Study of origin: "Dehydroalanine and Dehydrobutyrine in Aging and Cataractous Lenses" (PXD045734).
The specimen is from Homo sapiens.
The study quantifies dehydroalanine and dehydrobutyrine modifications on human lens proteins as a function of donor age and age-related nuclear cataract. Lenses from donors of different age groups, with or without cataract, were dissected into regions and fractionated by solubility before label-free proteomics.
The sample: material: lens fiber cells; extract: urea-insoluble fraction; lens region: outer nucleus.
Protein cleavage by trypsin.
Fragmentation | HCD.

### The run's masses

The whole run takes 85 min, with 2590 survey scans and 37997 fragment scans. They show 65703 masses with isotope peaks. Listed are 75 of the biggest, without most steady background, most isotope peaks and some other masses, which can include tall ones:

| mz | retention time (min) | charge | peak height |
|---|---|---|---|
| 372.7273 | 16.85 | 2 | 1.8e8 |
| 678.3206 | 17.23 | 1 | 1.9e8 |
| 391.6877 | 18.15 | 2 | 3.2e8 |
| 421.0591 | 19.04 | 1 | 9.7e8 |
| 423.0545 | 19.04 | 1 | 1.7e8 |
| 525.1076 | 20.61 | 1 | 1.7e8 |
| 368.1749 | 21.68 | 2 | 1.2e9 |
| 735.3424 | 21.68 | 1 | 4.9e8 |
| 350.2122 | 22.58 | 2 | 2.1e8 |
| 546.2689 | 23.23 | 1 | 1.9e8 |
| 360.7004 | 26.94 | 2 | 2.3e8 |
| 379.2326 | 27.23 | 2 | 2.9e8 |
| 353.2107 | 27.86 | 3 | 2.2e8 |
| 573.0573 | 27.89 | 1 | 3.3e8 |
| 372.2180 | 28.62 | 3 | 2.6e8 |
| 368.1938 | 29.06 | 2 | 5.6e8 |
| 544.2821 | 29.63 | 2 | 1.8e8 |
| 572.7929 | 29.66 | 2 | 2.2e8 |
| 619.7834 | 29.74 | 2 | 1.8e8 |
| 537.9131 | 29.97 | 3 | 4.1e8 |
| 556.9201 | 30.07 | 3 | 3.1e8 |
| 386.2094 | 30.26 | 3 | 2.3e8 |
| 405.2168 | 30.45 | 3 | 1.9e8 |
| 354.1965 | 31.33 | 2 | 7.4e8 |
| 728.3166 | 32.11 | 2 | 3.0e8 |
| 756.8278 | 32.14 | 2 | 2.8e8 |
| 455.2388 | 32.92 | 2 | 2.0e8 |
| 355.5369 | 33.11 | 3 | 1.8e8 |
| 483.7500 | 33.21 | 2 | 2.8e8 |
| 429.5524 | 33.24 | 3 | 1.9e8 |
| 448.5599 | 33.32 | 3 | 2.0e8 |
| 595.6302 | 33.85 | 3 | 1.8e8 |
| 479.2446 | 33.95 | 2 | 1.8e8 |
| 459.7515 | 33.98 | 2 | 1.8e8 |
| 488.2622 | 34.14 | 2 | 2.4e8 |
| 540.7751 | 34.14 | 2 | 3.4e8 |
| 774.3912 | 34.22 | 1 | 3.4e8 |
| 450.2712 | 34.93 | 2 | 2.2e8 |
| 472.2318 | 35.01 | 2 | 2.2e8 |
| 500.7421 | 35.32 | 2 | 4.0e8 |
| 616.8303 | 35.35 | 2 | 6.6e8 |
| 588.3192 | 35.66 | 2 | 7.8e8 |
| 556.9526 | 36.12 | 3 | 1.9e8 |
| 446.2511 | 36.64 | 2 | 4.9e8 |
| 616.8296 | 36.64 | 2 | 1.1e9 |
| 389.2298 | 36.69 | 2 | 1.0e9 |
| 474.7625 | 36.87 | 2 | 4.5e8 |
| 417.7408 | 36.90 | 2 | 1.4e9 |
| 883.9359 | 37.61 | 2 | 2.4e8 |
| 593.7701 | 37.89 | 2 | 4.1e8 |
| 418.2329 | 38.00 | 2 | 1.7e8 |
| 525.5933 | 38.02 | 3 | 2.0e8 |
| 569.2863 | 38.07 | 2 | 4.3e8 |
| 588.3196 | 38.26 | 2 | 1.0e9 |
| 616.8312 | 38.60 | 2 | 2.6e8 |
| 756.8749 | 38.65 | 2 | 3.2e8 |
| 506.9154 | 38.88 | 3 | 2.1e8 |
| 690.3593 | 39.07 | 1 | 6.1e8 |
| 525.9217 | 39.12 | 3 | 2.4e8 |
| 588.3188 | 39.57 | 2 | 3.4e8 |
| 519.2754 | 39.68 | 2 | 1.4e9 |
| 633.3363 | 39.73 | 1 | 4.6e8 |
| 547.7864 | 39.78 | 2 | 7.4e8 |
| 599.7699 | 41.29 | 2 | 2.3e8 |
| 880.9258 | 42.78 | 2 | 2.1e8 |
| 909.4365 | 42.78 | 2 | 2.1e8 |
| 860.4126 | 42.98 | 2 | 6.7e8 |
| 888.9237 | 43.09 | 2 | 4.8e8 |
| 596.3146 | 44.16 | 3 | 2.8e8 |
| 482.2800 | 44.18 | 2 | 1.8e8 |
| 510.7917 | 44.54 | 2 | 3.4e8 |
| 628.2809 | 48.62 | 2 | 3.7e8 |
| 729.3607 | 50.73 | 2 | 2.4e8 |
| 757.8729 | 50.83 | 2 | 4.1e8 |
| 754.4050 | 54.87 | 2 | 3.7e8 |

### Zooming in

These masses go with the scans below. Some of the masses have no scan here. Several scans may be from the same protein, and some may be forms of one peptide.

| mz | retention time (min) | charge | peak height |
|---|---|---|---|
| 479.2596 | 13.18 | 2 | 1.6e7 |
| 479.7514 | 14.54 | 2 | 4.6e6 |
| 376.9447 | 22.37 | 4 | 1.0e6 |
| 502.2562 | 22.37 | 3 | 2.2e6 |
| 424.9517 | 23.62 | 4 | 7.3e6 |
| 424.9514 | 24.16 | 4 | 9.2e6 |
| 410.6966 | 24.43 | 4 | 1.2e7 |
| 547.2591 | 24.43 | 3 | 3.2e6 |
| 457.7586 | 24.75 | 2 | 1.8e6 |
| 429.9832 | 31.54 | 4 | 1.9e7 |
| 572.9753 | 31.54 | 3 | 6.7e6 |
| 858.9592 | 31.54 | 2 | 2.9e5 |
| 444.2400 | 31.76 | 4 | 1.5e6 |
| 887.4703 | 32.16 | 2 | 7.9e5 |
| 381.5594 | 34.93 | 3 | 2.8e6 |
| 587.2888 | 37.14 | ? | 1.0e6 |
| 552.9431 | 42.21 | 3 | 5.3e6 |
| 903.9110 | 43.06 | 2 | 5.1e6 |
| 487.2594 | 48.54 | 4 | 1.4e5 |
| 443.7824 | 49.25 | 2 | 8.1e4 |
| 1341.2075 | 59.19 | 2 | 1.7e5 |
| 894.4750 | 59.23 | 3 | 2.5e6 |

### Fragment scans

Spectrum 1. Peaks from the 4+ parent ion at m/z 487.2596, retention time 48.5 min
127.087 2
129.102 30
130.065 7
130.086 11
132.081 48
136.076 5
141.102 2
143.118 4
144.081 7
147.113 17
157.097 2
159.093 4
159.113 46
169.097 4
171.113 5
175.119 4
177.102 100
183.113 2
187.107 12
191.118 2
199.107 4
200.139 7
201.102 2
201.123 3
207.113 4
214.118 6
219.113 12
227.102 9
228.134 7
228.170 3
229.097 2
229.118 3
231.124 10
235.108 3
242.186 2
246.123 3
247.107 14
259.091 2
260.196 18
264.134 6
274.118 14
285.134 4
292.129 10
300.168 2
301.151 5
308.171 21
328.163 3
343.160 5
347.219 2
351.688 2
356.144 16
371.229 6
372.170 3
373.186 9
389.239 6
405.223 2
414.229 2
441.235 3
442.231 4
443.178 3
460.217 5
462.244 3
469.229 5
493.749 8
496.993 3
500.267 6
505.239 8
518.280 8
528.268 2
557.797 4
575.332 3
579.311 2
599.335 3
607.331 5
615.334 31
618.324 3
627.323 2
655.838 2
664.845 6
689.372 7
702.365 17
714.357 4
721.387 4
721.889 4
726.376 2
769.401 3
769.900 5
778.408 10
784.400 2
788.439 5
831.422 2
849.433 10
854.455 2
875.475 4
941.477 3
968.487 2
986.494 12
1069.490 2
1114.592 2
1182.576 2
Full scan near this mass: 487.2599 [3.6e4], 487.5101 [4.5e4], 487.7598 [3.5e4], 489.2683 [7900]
Rank 1: (cam)-FSVNLDVKHFSPEELK
Assignment confidence: moderate, 70%
From: Alpha-crystallin B chain (CRYAB, P02511), if the peptide is right
Fragment ions: 129.102 = y1-H2O, 130.086 = y1-NH3, 147.113 = y1, 159.113 = int SV-CO, 169.097 = int SV-H2O, 177.102 = a1, 187.107 = int SV, 199.107 = int PE-CO, 200.139 = int NL-CO, 201.123 = int LD-CO, 207.113 = int FS-CO, 214.118 = int VN, 227.102 = int PE, 228.134 = int NL, 228.170 = int VK, 229.118 = int LD, 235.108 = int FS, 242.186 = y2-H2O, 259.091 = int EE, 260.196 = y2, 264.134 = a2, 274.118 = b2-H2O, 285.134 = int HF, 292.129 = b2, 301.151 = int SVN, 308.171 = y5 2+, 343.160 = int NLD, 351.688 = y6 2+, 356.144 = int PEE, 371.229 = y3-H2O, 373.186 = b3-H2O, 389.239 = y3, 405.223 = y10 3+, 442.231 = int VNLD, 443.178 = int SPEE, 469.229 = int PEEL, 493.749 = y8 2+, 500.267 = y4-H2O, 505.239 = b4, 518.280 = y4, 557.797 = y9 2+, 607.331 = y10 2+, 615.334 = y5, 618.324 = b5, 655.838 = y11-H2O 2+, 664.845 = y11 2+, 702.365 = y6, 721.387 = y12 2+, 721.889 = y12 2+ iso1, 769.401 = y13-H2O 2+, 769.900 = y13-NH3 2+, 778.408 = y13 2+, 831.422 = y7-H2O, 849.433 = y7, 968.487 = y8-H2O, 986.494 = y8, 1114.592 = y9

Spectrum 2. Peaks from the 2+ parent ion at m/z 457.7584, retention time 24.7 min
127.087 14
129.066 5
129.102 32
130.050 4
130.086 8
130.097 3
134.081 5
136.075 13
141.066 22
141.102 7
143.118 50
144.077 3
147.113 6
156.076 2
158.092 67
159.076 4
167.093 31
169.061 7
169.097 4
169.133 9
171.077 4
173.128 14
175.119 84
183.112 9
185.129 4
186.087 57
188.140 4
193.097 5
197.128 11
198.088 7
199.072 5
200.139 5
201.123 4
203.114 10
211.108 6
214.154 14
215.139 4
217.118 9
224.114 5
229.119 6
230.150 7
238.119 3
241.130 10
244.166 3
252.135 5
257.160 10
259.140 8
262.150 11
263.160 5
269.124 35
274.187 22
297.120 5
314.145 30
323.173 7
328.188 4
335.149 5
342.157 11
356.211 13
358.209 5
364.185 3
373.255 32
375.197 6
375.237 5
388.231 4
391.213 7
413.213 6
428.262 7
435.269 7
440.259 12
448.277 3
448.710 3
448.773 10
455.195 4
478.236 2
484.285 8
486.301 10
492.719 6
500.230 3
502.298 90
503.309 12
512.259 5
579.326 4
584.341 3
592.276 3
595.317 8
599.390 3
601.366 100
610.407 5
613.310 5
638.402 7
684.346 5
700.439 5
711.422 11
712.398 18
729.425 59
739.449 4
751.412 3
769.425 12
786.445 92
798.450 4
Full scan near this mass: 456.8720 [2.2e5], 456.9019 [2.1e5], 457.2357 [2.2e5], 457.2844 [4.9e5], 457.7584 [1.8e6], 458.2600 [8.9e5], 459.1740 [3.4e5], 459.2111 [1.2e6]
Rank 1: (cam)-AGQVEVVR
Assignment confidence: high, 90%
From: Ankyrin-2 (ANK2, Q01484)
Fragment ions: 129.066 = b1, 158.092 = a2, 175.119 = y1, 186.087 = b2, 201.123 = int VE-CO, 211.108 = int VE-H2O, 229.119 = int VE, 257.160 = y2-NH3, 274.187 = y2, 297.120 = b3-NH3, 314.145 = b3, 328.188 = int VEV, 356.211 = y6-H2O 2+, 373.255 = y3, 413.213 = b4, 484.285 = y4-H2O, 502.298 = y4, 584.341 = y5-NH3, 601.366 = y5, 712.398 = y6-NH3, 729.425 = y6, 769.425 = y7-NH3, 786.445 = y7

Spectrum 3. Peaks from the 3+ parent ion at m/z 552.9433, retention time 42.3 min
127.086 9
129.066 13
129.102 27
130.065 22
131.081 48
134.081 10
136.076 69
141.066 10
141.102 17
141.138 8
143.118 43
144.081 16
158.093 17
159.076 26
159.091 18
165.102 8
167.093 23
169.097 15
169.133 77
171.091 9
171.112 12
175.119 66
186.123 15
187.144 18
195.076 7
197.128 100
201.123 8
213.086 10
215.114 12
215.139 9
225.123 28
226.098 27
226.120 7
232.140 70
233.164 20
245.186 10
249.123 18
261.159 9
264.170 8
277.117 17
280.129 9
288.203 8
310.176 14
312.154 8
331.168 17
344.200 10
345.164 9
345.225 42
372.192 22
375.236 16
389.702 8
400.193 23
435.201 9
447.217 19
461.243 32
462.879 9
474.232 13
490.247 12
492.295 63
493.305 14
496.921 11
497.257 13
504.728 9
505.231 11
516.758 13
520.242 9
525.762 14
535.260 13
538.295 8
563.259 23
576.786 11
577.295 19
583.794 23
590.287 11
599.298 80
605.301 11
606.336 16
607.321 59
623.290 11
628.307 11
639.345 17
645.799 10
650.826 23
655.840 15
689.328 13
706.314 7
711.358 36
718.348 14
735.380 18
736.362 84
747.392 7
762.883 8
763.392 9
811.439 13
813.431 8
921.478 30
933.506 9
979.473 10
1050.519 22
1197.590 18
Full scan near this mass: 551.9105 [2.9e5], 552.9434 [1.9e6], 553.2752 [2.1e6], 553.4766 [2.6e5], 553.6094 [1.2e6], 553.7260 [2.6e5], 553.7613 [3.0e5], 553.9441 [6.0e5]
Rank 1: (cam)-LFEMTRSGAIDMTK
Assignment confidence: very low, 20%
Other contenders: LFE(cam)MTRSGAIDMTK - very low, 10%
From: Ankyrin-2 (ANK2, Q01484), if the peptide is right
Fragment ions (top candidate): 129.102 = y1-H2O, 143.118 = a1, 171.112 = b1, 331.168 = y6-NH3 2+, 490.247 = b8 2+, 516.758 = b9-H2O 2+, 525.762 = b9 2+, 590.287 = y5-NH3, 607.321 = y5, 718.348 = y7-NH3, 735.380 = y7, 979.473 = b8, 1050.519 = b9

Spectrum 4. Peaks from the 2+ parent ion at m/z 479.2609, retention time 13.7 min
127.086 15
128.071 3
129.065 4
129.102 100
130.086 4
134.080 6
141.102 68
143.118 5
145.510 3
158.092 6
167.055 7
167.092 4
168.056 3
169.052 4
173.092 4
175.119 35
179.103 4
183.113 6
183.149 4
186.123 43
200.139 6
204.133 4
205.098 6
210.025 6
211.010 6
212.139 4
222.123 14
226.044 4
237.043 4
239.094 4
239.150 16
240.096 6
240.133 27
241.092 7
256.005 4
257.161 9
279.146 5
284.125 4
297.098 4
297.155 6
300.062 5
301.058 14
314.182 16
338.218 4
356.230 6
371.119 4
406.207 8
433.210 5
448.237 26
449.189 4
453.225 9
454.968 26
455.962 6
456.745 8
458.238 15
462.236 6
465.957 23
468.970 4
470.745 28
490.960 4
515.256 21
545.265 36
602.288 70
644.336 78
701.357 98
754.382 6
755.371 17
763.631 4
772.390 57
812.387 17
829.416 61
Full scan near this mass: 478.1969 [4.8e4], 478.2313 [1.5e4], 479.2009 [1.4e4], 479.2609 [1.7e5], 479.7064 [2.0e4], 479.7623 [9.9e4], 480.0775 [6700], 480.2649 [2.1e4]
Rank 1: KQVSGPE(cam)R
Assignment confidence: moderate, 75%
From: Alpha-crystallin B chain (CRYAB, P02511), if the peptide is right
Fragment ions: 158.092 = y1-NH3, 175.119 = y1, 239.150 = b2-H2O, 240.133 = b2-NH3, 257.161 = b2, 338.218 = b3-H2O, 356.230 = b3, 406.207 = y7-H2O 2+, 458.238 = y3, 470.745 = precursor-NH3 2+, 515.256 = y4, 602.288 = y5, 701.357 = y6, 812.387 = y7-NH3, 829.416 = y7

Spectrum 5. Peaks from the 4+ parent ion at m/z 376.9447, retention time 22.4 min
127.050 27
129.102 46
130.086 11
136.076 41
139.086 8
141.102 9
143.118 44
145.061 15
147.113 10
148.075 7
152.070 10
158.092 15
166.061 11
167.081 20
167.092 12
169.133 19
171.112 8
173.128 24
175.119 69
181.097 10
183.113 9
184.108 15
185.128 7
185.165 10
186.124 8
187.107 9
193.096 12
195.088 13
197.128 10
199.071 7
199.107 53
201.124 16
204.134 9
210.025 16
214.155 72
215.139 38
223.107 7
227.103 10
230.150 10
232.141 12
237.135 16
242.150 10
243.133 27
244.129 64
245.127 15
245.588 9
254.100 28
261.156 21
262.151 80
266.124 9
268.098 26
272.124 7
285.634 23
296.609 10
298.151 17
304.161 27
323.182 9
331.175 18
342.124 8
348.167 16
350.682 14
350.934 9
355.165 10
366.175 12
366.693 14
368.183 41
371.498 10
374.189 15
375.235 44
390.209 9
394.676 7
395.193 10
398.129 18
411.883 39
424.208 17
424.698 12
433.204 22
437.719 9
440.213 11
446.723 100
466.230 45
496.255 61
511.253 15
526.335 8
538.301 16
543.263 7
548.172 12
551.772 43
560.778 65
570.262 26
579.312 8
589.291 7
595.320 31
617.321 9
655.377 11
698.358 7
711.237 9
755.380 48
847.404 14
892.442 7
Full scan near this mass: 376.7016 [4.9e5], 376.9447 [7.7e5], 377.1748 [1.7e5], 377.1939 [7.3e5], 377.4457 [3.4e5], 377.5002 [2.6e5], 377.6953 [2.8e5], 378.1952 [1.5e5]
Rank 1: GDVIEVHGKHEER
Assignment confidence: very high, 99%
From: Alpha-crystallin B chain (CRYAB, P02511)
Fragment ions: 145.061 = a2, 158.092 = y1-NH3, 175.119 = y1, 244.129 = a3, 272.124 = b3, 285.634 = y4 2+, 298.151 = y7 3+, 304.161 = y2, 323.182 = int HGK, 331.175 = y8 3+, 348.167 = int EVH-H2O, 366.175 = int EVH, 374.189 = y9 3+, 411.883 = y10 3+, 433.204 = y3, 437.719 = y7-H2O 2+, 446.723 = y7 2+, 496.255 = y8 2+, 551.772 = y9-H2O 2+, 560.778 = y9 2+, 570.262 = y4, 617.321 = y10 2+, 698.358 = y5, 755.380 = y6, 892.442 = y7

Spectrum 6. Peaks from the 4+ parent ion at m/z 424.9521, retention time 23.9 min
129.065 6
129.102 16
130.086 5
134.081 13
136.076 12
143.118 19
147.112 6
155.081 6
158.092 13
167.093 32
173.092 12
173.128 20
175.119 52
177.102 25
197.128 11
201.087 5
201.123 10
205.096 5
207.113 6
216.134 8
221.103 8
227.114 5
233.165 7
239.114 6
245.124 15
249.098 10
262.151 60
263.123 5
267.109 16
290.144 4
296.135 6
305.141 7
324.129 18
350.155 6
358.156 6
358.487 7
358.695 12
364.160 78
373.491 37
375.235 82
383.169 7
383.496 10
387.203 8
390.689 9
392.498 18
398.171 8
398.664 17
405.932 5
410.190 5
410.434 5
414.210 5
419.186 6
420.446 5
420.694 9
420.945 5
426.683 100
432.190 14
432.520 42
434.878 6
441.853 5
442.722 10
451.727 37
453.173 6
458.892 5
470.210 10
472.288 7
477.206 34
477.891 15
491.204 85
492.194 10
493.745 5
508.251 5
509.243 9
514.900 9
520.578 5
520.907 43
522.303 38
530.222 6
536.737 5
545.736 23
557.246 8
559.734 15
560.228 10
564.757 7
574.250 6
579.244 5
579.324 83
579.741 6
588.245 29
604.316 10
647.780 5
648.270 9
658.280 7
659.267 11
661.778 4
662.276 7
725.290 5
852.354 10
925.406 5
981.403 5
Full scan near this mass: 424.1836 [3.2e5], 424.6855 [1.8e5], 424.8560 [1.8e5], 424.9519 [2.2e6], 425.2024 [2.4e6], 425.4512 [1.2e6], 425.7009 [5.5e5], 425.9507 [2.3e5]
Rank 1: (cam)-HEERQDEHGFISR
Assignment confidence: very low, 30%
Other contenders: H(cam)EERQDEHGFISR - very low, 20%; HEE(cam)RQDEHGFISR - very low, 15%; HE(cam)ERQDEHGFISR - very low, 10%
From: Alpha-crystallin B chain (CRYAB, P02511), if the peptide is right
Fragment ions (top candidate): 158.092 = y1-NH3, 167.093 = a1, 173.128 = int IS-CO, 175.119 = y1, 177.102 = int GF-CO, 201.123 = int IS, 205.096 = int GF, 239.114 = int EH-CO, 245.124 = y2-NH3, 249.098 = int EH-H2O, 262.151 = y2, 267.109 = int EH, 296.135 = a2, 305.141 = b4 2+, 324.129 = b2, 358.695 = y6 2+, 373.491 = b8 3+, 375.235 = y3, 392.498 = b9 3+, 414.210 = y7-H2O 2+, 420.446 = precursor-H2O 4+, 420.694 = precursor-NH3 4+, 420.945 = precursor-NH3 4+ iso1, 426.683 = b6 2+, 453.173 = b3, 491.204 = b7 2+, 522.303 = y4, 559.734 = b8 2+, 579.244 = b9-H2O 2+, 579.324 = y5, 579.741 = b9-H2O 2+ iso1, 588.245 = b9 2+, 661.778 = b10 2+, 852.354 = b6, 981.403 = b7

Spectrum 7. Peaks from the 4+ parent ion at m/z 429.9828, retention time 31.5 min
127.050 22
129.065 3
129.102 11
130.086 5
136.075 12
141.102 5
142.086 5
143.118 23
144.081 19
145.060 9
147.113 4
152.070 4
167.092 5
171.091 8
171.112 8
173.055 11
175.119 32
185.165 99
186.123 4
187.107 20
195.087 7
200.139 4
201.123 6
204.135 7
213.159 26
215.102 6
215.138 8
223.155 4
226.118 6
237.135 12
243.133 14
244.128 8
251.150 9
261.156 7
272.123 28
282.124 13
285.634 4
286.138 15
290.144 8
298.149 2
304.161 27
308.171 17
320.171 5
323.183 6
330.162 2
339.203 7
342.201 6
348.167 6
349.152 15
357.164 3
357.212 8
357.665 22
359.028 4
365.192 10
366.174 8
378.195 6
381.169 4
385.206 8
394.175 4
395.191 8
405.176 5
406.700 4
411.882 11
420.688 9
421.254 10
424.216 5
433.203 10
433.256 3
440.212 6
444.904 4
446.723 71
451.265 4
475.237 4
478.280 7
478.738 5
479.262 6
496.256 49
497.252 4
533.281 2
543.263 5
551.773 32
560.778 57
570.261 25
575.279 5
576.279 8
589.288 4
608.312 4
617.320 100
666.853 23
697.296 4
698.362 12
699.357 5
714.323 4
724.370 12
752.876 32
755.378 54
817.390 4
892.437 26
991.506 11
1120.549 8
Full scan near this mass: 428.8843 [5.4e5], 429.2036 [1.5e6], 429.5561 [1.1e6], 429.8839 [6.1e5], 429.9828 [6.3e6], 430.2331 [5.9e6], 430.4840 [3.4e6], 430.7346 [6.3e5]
Compared with scan 5, the neutral mass is about 212.15 Da heavier. Shared peaks include scan 5's y6, y7, y7 2+, y7 3+, y8 2+, y9 2+, y10 2+ and y10 3+. Moved by the same mass, divided by the ion's charge: scan 5's y9 3+ to 444.904 (y11 3+ here).
Rank 1: VLGDVIEVHGKHEER
Assignment confidence: very high, 99%
From: Alpha-crystallin B chain (CRYAB, P02511)
Fragment ions: 143.118 = int LG-CO, 145.060 = int GD-CO, 167.092 = int HG-CO, 171.112 = int LG, 173.055 = int GD, 175.119 = y1, 185.165 = a2, 186.123 = int GK, 187.107 = int DV-CO, 195.087 = int HG, 213.159 = b2, 215.102 = int DV, 215.138 = int IE-CO, 237.135 = int VH, 243.133 = int IE, 272.123 = int GDV, 285.634 = y4 2+, 286.138 = int LGD, 298.149 = y7 3+, 304.161 = y2, 323.183 = int HGK, 342.201 = int VIE, 348.167 = int EVH-H2O, 357.212 = a4, 366.174 = int EVH, 378.195 = y6 2+, 385.206 = b4, 411.882 = y10 3+, 433.203 = y3, 444.904 = y11 3+, 446.723 = y7 2+, 479.262 = int IEVH, 496.256 = y8 2+, 551.773 = y9-H2O 2+, 560.778 = y9 2+, 570.261 = y4, 608.312 = y10-H2O 2+, 617.320 = y10 2+, 666.853 = y11 2+, 698.362 = y5, 724.370 = y12 2+, 752.876 = y13 2+, 755.378 = y6, 892.437 = y7, 991.506 = y8, 1120.549 = y9

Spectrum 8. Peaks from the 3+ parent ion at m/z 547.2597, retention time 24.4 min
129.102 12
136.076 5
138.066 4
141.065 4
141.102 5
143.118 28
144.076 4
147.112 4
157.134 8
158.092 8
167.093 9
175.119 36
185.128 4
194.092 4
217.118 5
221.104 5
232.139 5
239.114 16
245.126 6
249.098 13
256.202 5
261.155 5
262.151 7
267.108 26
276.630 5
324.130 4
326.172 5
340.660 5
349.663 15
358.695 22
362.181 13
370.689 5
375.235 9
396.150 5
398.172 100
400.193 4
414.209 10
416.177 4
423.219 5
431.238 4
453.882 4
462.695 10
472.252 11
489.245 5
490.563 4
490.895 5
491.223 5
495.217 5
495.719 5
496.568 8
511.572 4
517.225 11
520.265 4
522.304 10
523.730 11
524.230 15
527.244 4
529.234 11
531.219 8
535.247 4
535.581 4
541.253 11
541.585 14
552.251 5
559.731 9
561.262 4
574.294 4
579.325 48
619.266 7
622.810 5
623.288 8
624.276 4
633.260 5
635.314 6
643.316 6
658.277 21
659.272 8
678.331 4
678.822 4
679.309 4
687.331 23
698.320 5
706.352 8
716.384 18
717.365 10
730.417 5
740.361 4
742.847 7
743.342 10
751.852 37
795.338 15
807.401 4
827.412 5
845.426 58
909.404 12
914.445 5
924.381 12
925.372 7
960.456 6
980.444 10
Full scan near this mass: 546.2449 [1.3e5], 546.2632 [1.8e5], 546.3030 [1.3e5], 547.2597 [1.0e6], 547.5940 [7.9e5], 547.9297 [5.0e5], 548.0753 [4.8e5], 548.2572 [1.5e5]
Rank 1: HEERQDEHGFISR
Assignment confidence: very high, 99%
From: Alpha-crystallin B chain (CRYAB, P02511)
Fragment ions: 158.092 = y1-NH3, 175.119 = y1, 239.114 = a2, 245.126 = y2-NH3, 249.098 = b2-H2O, 262.151 = y2, 267.108 = b2, 276.630 = b4 2+, 324.130 = int EHG, 340.660 = b5 2+, 358.695 = y6 2+, 375.235 = y3, 396.150 = b3, 398.172 = b6 2+, 400.193 = int RQD, 414.209 = y7-H2O 2+, 423.219 = y7 2+, 462.695 = b7 2+, 522.304 = y4, 529.234 = int ERQD, 531.219 = b8 2+, 541.253 = precursor-H2O 3+, 541.585 = precursor-NH3 3+, 552.251 = b4, 559.731 = b9 2+, 579.325 = y5, 622.810 = y10 2+, 678.331 = y11-H2O 2+, 678.822 = y11-NH3 2+, 687.331 = y11 2+, 716.384 = y6, 742.847 = y12-H2O 2+, 743.342 = y12-NH3 2+, 751.852 = y12 2+, 795.338 = b6, 827.412 = y7-H2O, 845.426 = y7, 924.381 = b7, 960.456 = y8

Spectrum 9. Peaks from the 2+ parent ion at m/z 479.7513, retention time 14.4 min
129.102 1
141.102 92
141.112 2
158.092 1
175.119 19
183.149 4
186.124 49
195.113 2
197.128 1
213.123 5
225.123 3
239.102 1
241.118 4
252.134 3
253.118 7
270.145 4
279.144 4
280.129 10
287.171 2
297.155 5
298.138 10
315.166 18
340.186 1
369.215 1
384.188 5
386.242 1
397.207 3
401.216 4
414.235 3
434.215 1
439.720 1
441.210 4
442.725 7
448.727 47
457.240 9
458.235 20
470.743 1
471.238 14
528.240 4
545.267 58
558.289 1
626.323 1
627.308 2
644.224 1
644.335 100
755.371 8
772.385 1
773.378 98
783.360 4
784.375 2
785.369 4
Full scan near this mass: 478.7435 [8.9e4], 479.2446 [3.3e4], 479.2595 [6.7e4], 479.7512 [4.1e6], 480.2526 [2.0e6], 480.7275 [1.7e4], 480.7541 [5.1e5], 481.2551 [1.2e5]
Rank 1: K(cm)QVSGPER
Assignment confidence: moderate, 75%
From: Alpha-crystallin B chain (CRYAB, P02511), if the peptide is right
Fragment ions: 158.092 = y1-NH3, 175.119 = y1, 287.171 = a2, 297.155 = b2-H2O, 298.138 = b2-NH3, 315.166 = b2, 384.188 = y3-NH3, 386.242 = a3, 397.207 = b3-NH3, 401.216 = y3, 414.235 = b3, 441.210 = y4-NH3, 458.235 = y4, 470.743 = precursor-H2O 2+, 471.238 = precursor-NH3 2+, 528.240 = y5-NH3, 545.267 = y5, 558.289 = b5, 626.323 = y6-H2O, 627.308 = y6-NH3, 644.335 = y6, 755.371 = y7-NH3, 784.375 = b7

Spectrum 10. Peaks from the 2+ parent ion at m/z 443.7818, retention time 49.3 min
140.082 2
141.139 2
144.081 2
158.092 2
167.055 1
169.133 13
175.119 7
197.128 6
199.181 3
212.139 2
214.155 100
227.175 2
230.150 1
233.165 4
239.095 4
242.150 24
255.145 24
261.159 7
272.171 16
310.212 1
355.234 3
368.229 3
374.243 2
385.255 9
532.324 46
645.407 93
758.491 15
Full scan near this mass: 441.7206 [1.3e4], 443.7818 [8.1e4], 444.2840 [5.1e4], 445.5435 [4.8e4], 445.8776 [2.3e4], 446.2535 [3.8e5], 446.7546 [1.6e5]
Rank 1: (cam)-ALLFIPR
Assignment confidence: low, 45%
Other contenders: (cam)-AILFLPR - low, 45%
From: Heat shock protein HSP 90-beta (HSP90AB1, P08238) (or a close relative)
Fragment ions (top candidate): 158.092 = y1-NH3, 175.119 = y1, 199.181 = int LL-CO, 214.155 = a2, 227.175 = int LL, 233.165 = int LF-CO, 242.150 = b2, 255.145 = y2-NH3, 261.159 = int LF, 272.171 = y2, 355.234 = b3, 368.229 = y3-NH3, 374.243 = int LLF, 385.255 = y3, 532.324 = y4, 645.407 = y5, 758.491 = y6

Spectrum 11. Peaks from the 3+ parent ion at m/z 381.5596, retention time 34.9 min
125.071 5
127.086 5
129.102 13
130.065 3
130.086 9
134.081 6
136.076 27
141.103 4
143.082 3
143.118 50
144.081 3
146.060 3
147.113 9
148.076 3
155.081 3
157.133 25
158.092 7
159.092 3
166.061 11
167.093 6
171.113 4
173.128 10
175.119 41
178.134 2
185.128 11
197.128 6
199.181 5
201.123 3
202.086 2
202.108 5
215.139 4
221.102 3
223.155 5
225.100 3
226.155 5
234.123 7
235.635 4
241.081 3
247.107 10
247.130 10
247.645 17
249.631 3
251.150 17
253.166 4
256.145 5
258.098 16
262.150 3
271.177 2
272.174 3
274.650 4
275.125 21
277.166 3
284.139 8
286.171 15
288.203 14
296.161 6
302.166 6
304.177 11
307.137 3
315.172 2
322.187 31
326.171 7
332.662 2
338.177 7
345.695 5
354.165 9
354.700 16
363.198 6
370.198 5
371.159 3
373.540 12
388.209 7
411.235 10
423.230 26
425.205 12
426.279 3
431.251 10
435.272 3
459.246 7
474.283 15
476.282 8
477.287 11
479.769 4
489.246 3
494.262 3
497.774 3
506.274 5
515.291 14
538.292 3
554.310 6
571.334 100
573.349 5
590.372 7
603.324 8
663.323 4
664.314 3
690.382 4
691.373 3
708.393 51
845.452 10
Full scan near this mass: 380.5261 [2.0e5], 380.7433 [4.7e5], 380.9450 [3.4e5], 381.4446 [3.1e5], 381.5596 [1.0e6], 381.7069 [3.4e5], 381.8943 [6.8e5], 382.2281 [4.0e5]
Rank 1: IAIHHPWIR
Assignment confidence: very high, 99%
From: Alpha-crystallin B chain (CRYAB, P02511)
Fragment ions: 157.133 = a2, 158.092 = y1-NH3, 159.092 = Imm-W, 175.119 = y1, 185.128 = b2, 271.177 = y2-NH3, 286.171 = y4 2+, 288.203 = y2, 322.187 = int AIH, 354.700 = y5 2+, 388.209 = int IHH, 423.230 = y6 2+, 435.272 = b4, 459.246 = int AIHH, 474.283 = y3, 479.769 = y7 2+, 515.291 = y8 2+, 571.334 = y4, 691.373 = y5-NH3, 708.393 = y5, 845.452 = y6

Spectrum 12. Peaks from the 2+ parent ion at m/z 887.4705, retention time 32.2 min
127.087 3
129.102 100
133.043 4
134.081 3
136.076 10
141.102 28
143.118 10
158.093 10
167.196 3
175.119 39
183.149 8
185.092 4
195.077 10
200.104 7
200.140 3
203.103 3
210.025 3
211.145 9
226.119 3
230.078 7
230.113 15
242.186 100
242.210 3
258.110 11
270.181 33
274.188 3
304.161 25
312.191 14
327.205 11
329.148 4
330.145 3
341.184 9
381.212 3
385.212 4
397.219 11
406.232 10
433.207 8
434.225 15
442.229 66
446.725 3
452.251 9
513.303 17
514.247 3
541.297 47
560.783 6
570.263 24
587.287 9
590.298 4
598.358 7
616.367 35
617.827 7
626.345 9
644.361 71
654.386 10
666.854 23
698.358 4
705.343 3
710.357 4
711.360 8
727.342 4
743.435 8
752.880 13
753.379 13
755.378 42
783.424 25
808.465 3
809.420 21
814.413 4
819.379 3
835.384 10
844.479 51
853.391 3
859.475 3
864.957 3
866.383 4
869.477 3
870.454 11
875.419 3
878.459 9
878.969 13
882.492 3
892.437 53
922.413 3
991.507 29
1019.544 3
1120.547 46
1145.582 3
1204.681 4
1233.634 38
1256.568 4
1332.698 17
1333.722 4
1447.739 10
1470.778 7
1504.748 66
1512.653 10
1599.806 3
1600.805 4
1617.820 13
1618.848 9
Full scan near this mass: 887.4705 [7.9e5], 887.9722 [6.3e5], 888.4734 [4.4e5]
Relative to scan 7, the neutral mass is about 57.02 Da heavier. Recurring here: scan 7's y6, y7, y7 2+, y8, y9, y9 2+, y11 2+ and y13 2+. Shifted by that mass: scan 7's b2 to 270.181, b4 to 442.229.
Rank 1: (cam)-VLGDVIEVHGKHEER
Assignment confidence: high, 90%
From: Alpha-crystallin B chain (CRYAB, P02511)
Fragment ions: 129.102 = a1, 158.093 = y1-NH3, 175.119 = y1, 242.186 = a2, 270.181 = b2, 304.161 = y2, 327.205 = b3, 433.207 = y3, 442.229 = b4, 446.725 = y7 2+, 513.303 = a5, 541.297 = b5, 560.783 = y9 2+, 570.263 = y4, 654.386 = b6, 666.854 = y11 2+, 698.358 = y5, 752.880 = y13 2+, 753.379 = y13 2+ iso1, 755.378 = y6, 783.424 = b7, 809.420 = y14 2+, 875.419 = y7-NH3, 878.459 = precursor-H2O 2+, 882.492 = b8, 892.437 = y7, 991.507 = y8, 1019.544 = b9, 1120.547 = y9, 1233.634 = y10, 1332.698 = y11, 1447.739 = y12, 1470.778 = b13, 1504.748 = y13, 1599.806 = b14, 1600.805 = y14-NH3, 1617.820 = y14

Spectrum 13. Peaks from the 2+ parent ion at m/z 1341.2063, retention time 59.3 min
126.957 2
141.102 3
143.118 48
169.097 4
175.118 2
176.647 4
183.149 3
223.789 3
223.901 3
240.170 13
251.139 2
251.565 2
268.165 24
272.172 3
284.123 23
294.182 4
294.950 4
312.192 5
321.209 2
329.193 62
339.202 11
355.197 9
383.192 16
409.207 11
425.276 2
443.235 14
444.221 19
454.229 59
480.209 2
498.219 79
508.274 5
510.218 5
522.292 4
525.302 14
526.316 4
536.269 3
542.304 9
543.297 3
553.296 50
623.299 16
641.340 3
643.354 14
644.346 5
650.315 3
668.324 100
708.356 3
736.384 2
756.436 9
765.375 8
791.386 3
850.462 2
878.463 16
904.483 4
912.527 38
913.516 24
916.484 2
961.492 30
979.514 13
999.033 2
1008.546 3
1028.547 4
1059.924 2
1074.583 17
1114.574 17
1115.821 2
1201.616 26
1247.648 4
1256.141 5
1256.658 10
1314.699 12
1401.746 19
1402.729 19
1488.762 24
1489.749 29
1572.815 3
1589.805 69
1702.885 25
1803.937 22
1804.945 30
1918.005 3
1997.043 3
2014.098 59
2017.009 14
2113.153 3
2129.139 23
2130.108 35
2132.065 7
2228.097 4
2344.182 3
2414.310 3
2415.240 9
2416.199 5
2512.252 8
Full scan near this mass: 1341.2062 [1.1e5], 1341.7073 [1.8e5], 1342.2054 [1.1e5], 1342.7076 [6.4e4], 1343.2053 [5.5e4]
Rank 1: (cam)-IPADVDPLTITSSLSSDGVLTVNGPR
Assignment confidence: high, 90%
From: Alpha-crystallin B chain (CRYAB, P02511)
Fragment ions: 141.102 = int PA-CO, 143.118 = a1, 169.097 = int PA, 175.118 = y1, 240.170 = a2, 268.165 = b2, 272.172 = y2, 284.123 = int PAD, 294.182 = int PLT-H2O, 312.192 = int PLT, 329.193 = y3, 339.202 = b3, 383.192 = int PADV, 425.276 = int PLTI, 443.235 = y4, 454.229 = b4, 498.219 = int PADVD, 525.302 = a5, 542.304 = y5, 553.296 = b5, 643.354 = y6, 650.315 = b6-H2O, 668.324 = b6, 756.436 = y7, 765.375 = b7, 850.462 = a8, 878.463 = b8, 912.527 = y9, 961.492 = b9-H2O, 979.514 = b9, 999.033 = y20-NH3 2+, 1074.583 = b10-H2O, 1114.574 = y11, 1201.616 = y12, 1247.648 = y25-NH3 2+, 1256.141 = y25 2+, 1314.699 = y13, 1401.746 = y14, 1488.762 = y15, 1589.805 = y16, 1702.885 = y17, 1803.937 = y18, 1804.945 = y18 iso1, 1997.043 = y20-NH3, 2014.098 = y20

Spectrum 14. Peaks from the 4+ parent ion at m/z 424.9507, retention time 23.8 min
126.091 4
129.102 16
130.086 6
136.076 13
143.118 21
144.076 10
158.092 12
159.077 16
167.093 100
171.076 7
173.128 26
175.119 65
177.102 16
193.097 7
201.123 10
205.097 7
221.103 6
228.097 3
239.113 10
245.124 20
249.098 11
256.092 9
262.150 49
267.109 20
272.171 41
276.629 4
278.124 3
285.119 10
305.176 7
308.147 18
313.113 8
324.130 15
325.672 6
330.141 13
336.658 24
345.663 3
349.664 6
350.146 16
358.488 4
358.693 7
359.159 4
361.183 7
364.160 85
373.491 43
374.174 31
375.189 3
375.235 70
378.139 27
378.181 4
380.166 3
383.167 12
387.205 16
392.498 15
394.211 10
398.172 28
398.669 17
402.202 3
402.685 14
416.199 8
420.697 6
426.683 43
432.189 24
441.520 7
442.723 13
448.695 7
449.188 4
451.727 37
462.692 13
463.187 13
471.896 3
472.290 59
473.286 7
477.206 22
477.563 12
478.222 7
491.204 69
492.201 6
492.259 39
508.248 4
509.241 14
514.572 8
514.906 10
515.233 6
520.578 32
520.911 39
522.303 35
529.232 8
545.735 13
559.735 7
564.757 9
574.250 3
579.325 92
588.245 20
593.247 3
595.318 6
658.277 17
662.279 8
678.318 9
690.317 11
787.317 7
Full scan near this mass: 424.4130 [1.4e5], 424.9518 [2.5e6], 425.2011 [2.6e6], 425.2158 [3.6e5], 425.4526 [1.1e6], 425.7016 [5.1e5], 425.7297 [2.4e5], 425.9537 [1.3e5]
Relative to scan 8, the neutral mass is about 57.02 Da heavier. Recurring here: scan 8's b4 2+, b6 2+, b7 2+, y1, y2, y3, y4 and y5. Moved by the same mass, divided by the ion's charge: that scan's b8 2+ to 559.735, b9 2+ to 588.245, y6 2+ to 387.205, y7 2+ to 451.727.
Rank 1: HEERQDEH(cam)GFISR
Assignment confidence: low, 55%
Other contenders: HEERQDE(cam)HGFISR - very low, 15%
From: Alpha-crystallin B chain (CRYAB, P02511), if the peptide is right
Fragment ions (top candidate): 158.092 = y1-NH3, 175.119 = y1, 239.113 = a2, 245.124 = y2-NH3, 249.098 = b2-H2O, 262.150 = y2, 267.109 = b2, 276.629 = b4 2+, 373.491 = b8 3+, 375.235 = y3, 378.139 = b3-H2O, 387.205 = y6 2+, 392.498 = b9 3+, 398.172 = b6 2+, 420.697 = precursor-NH3 4+, 441.520 = b10 3+, 442.723 = y7-H2O 2+, 451.727 = y7 2+, 462.692 = b7 2+, 477.563 = y11 3+, 509.241 = y8 2+, 520.578 = y12 3+, 520.911 = y12 3+ iso1, 522.303 = y4, 529.232 = int ERQD, 559.735 = b8 2+, 564.757 = y9-NH3 2+, 579.325 = y5, 588.245 = b9 2+

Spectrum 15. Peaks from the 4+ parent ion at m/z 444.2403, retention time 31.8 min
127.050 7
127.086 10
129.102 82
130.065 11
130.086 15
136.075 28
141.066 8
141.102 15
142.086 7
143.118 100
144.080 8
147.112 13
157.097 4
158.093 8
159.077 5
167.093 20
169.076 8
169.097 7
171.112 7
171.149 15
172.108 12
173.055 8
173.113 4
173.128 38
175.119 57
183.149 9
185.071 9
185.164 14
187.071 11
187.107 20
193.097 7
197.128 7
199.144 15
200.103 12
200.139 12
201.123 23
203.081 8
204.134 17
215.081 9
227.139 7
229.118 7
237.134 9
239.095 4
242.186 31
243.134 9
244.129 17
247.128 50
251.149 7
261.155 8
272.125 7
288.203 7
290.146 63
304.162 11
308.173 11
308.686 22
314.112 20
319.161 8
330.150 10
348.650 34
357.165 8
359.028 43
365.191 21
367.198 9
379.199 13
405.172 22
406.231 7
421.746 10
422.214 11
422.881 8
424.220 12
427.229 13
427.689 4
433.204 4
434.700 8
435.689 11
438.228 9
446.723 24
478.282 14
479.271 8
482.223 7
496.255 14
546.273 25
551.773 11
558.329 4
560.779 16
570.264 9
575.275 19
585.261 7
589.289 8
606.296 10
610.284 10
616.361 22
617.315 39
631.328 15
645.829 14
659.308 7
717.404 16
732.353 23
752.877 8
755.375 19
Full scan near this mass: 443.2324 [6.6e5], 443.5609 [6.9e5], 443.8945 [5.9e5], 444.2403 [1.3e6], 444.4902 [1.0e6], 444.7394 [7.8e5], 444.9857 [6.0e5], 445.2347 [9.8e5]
Rank 1: (cam)-VLGDVIEVHGKHEER
Assignment confidence: very low, 35%
From: Alpha-crystallin B chain (CRYAB, P02511), if the peptide is right
Fragment ions: 129.102 = a1, 157.097 = b1, 158.093 = y1-NH3, 175.119 = y1, 242.186 = a2, 272.125 = int GDV, 304.162 = y2, 424.220 = b4-H2O, 433.204 = y3, 446.723 = y7 2+, 496.255 = y8 2+, 551.773 = y9-H2O 2+, 560.779 = y9 2+, 570.264 = y4, 617.315 = y10 2+, 752.877 = y13 2+, 755.375 = y6

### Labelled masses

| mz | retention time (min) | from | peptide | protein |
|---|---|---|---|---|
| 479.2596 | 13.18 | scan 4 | KQVSGPE(cam)R (uncertain) | CRYAB, if the peptide is right |
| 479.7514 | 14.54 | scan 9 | K(cm)QVSGPER (uncertain) | CRYAB, if the peptide is right |
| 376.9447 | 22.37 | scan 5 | GDVIEVHGKHEER | CRYAB |
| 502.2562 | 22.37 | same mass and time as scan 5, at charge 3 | GDVIEVHGKHEER | CRYAB |
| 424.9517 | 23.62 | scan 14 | HEERQDEH(cam)GFISR (uncertain) | CRYAB, if the peptide is right |
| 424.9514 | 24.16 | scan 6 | (cam)-HEERQDEHGFISR (only a guess) | CRYAB, if the peptide is right |
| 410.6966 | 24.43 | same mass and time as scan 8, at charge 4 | HEERQDEHGFISR | CRYAB |
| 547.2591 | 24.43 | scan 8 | HEERQDEHGFISR | CRYAB |
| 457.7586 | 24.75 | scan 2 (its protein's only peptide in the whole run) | (cam)-AGQVEVVR | ANK2 (rests on one peptide) |
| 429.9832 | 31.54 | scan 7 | VLGDVIEVHGKHEER | CRYAB |
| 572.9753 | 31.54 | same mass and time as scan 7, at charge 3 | VLGDVIEVHGKHEER | CRYAB |
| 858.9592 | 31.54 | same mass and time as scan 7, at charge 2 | VLGDVIEVHGKHEER | CRYAB |
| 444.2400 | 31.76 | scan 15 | (cam)-VLGDVIEVHGKHEER (only a guess) | CRYAB, if the peptide is right |
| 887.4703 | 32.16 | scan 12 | (cam)-VLGDVIEVHGKHEER | CRYAB |
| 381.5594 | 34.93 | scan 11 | IAIHHPWIR | CRYAB |
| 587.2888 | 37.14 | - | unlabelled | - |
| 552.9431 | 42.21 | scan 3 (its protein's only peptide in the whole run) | (cam)-LFEMTRSGAIDMTK (only a guess) | ANK2, if the peptide is right (rests on one peptide) |
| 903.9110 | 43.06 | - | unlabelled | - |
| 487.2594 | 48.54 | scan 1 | (cam)-FSVNLDVKHFSPEELK (uncertain) | CRYAB, if the peptide is right |
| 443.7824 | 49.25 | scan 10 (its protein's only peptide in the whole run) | (cam)-ALLFIPR (I or L uncertain) | HSP90AB1 (or a close relative) (rests on one peptide) |
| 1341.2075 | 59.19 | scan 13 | (cam)-IPADVDPLTITSSLSSDGVLTVNGPR | CRYAB |
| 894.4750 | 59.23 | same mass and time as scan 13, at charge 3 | (cam)-IPADVDPLTITSSLSSDGVLTVNGPR | CRYAB |

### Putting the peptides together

- Scans 5, 7, 8, 11, 12 and 13: 5 peptides of Alpha-crystallin B chain (CRYAB, P02511). These scans cover residues 3-11, 93-116 and 124-149 of its 175 residues. Scans 1, 4, 6, 9, 14 and 15 may belong here too.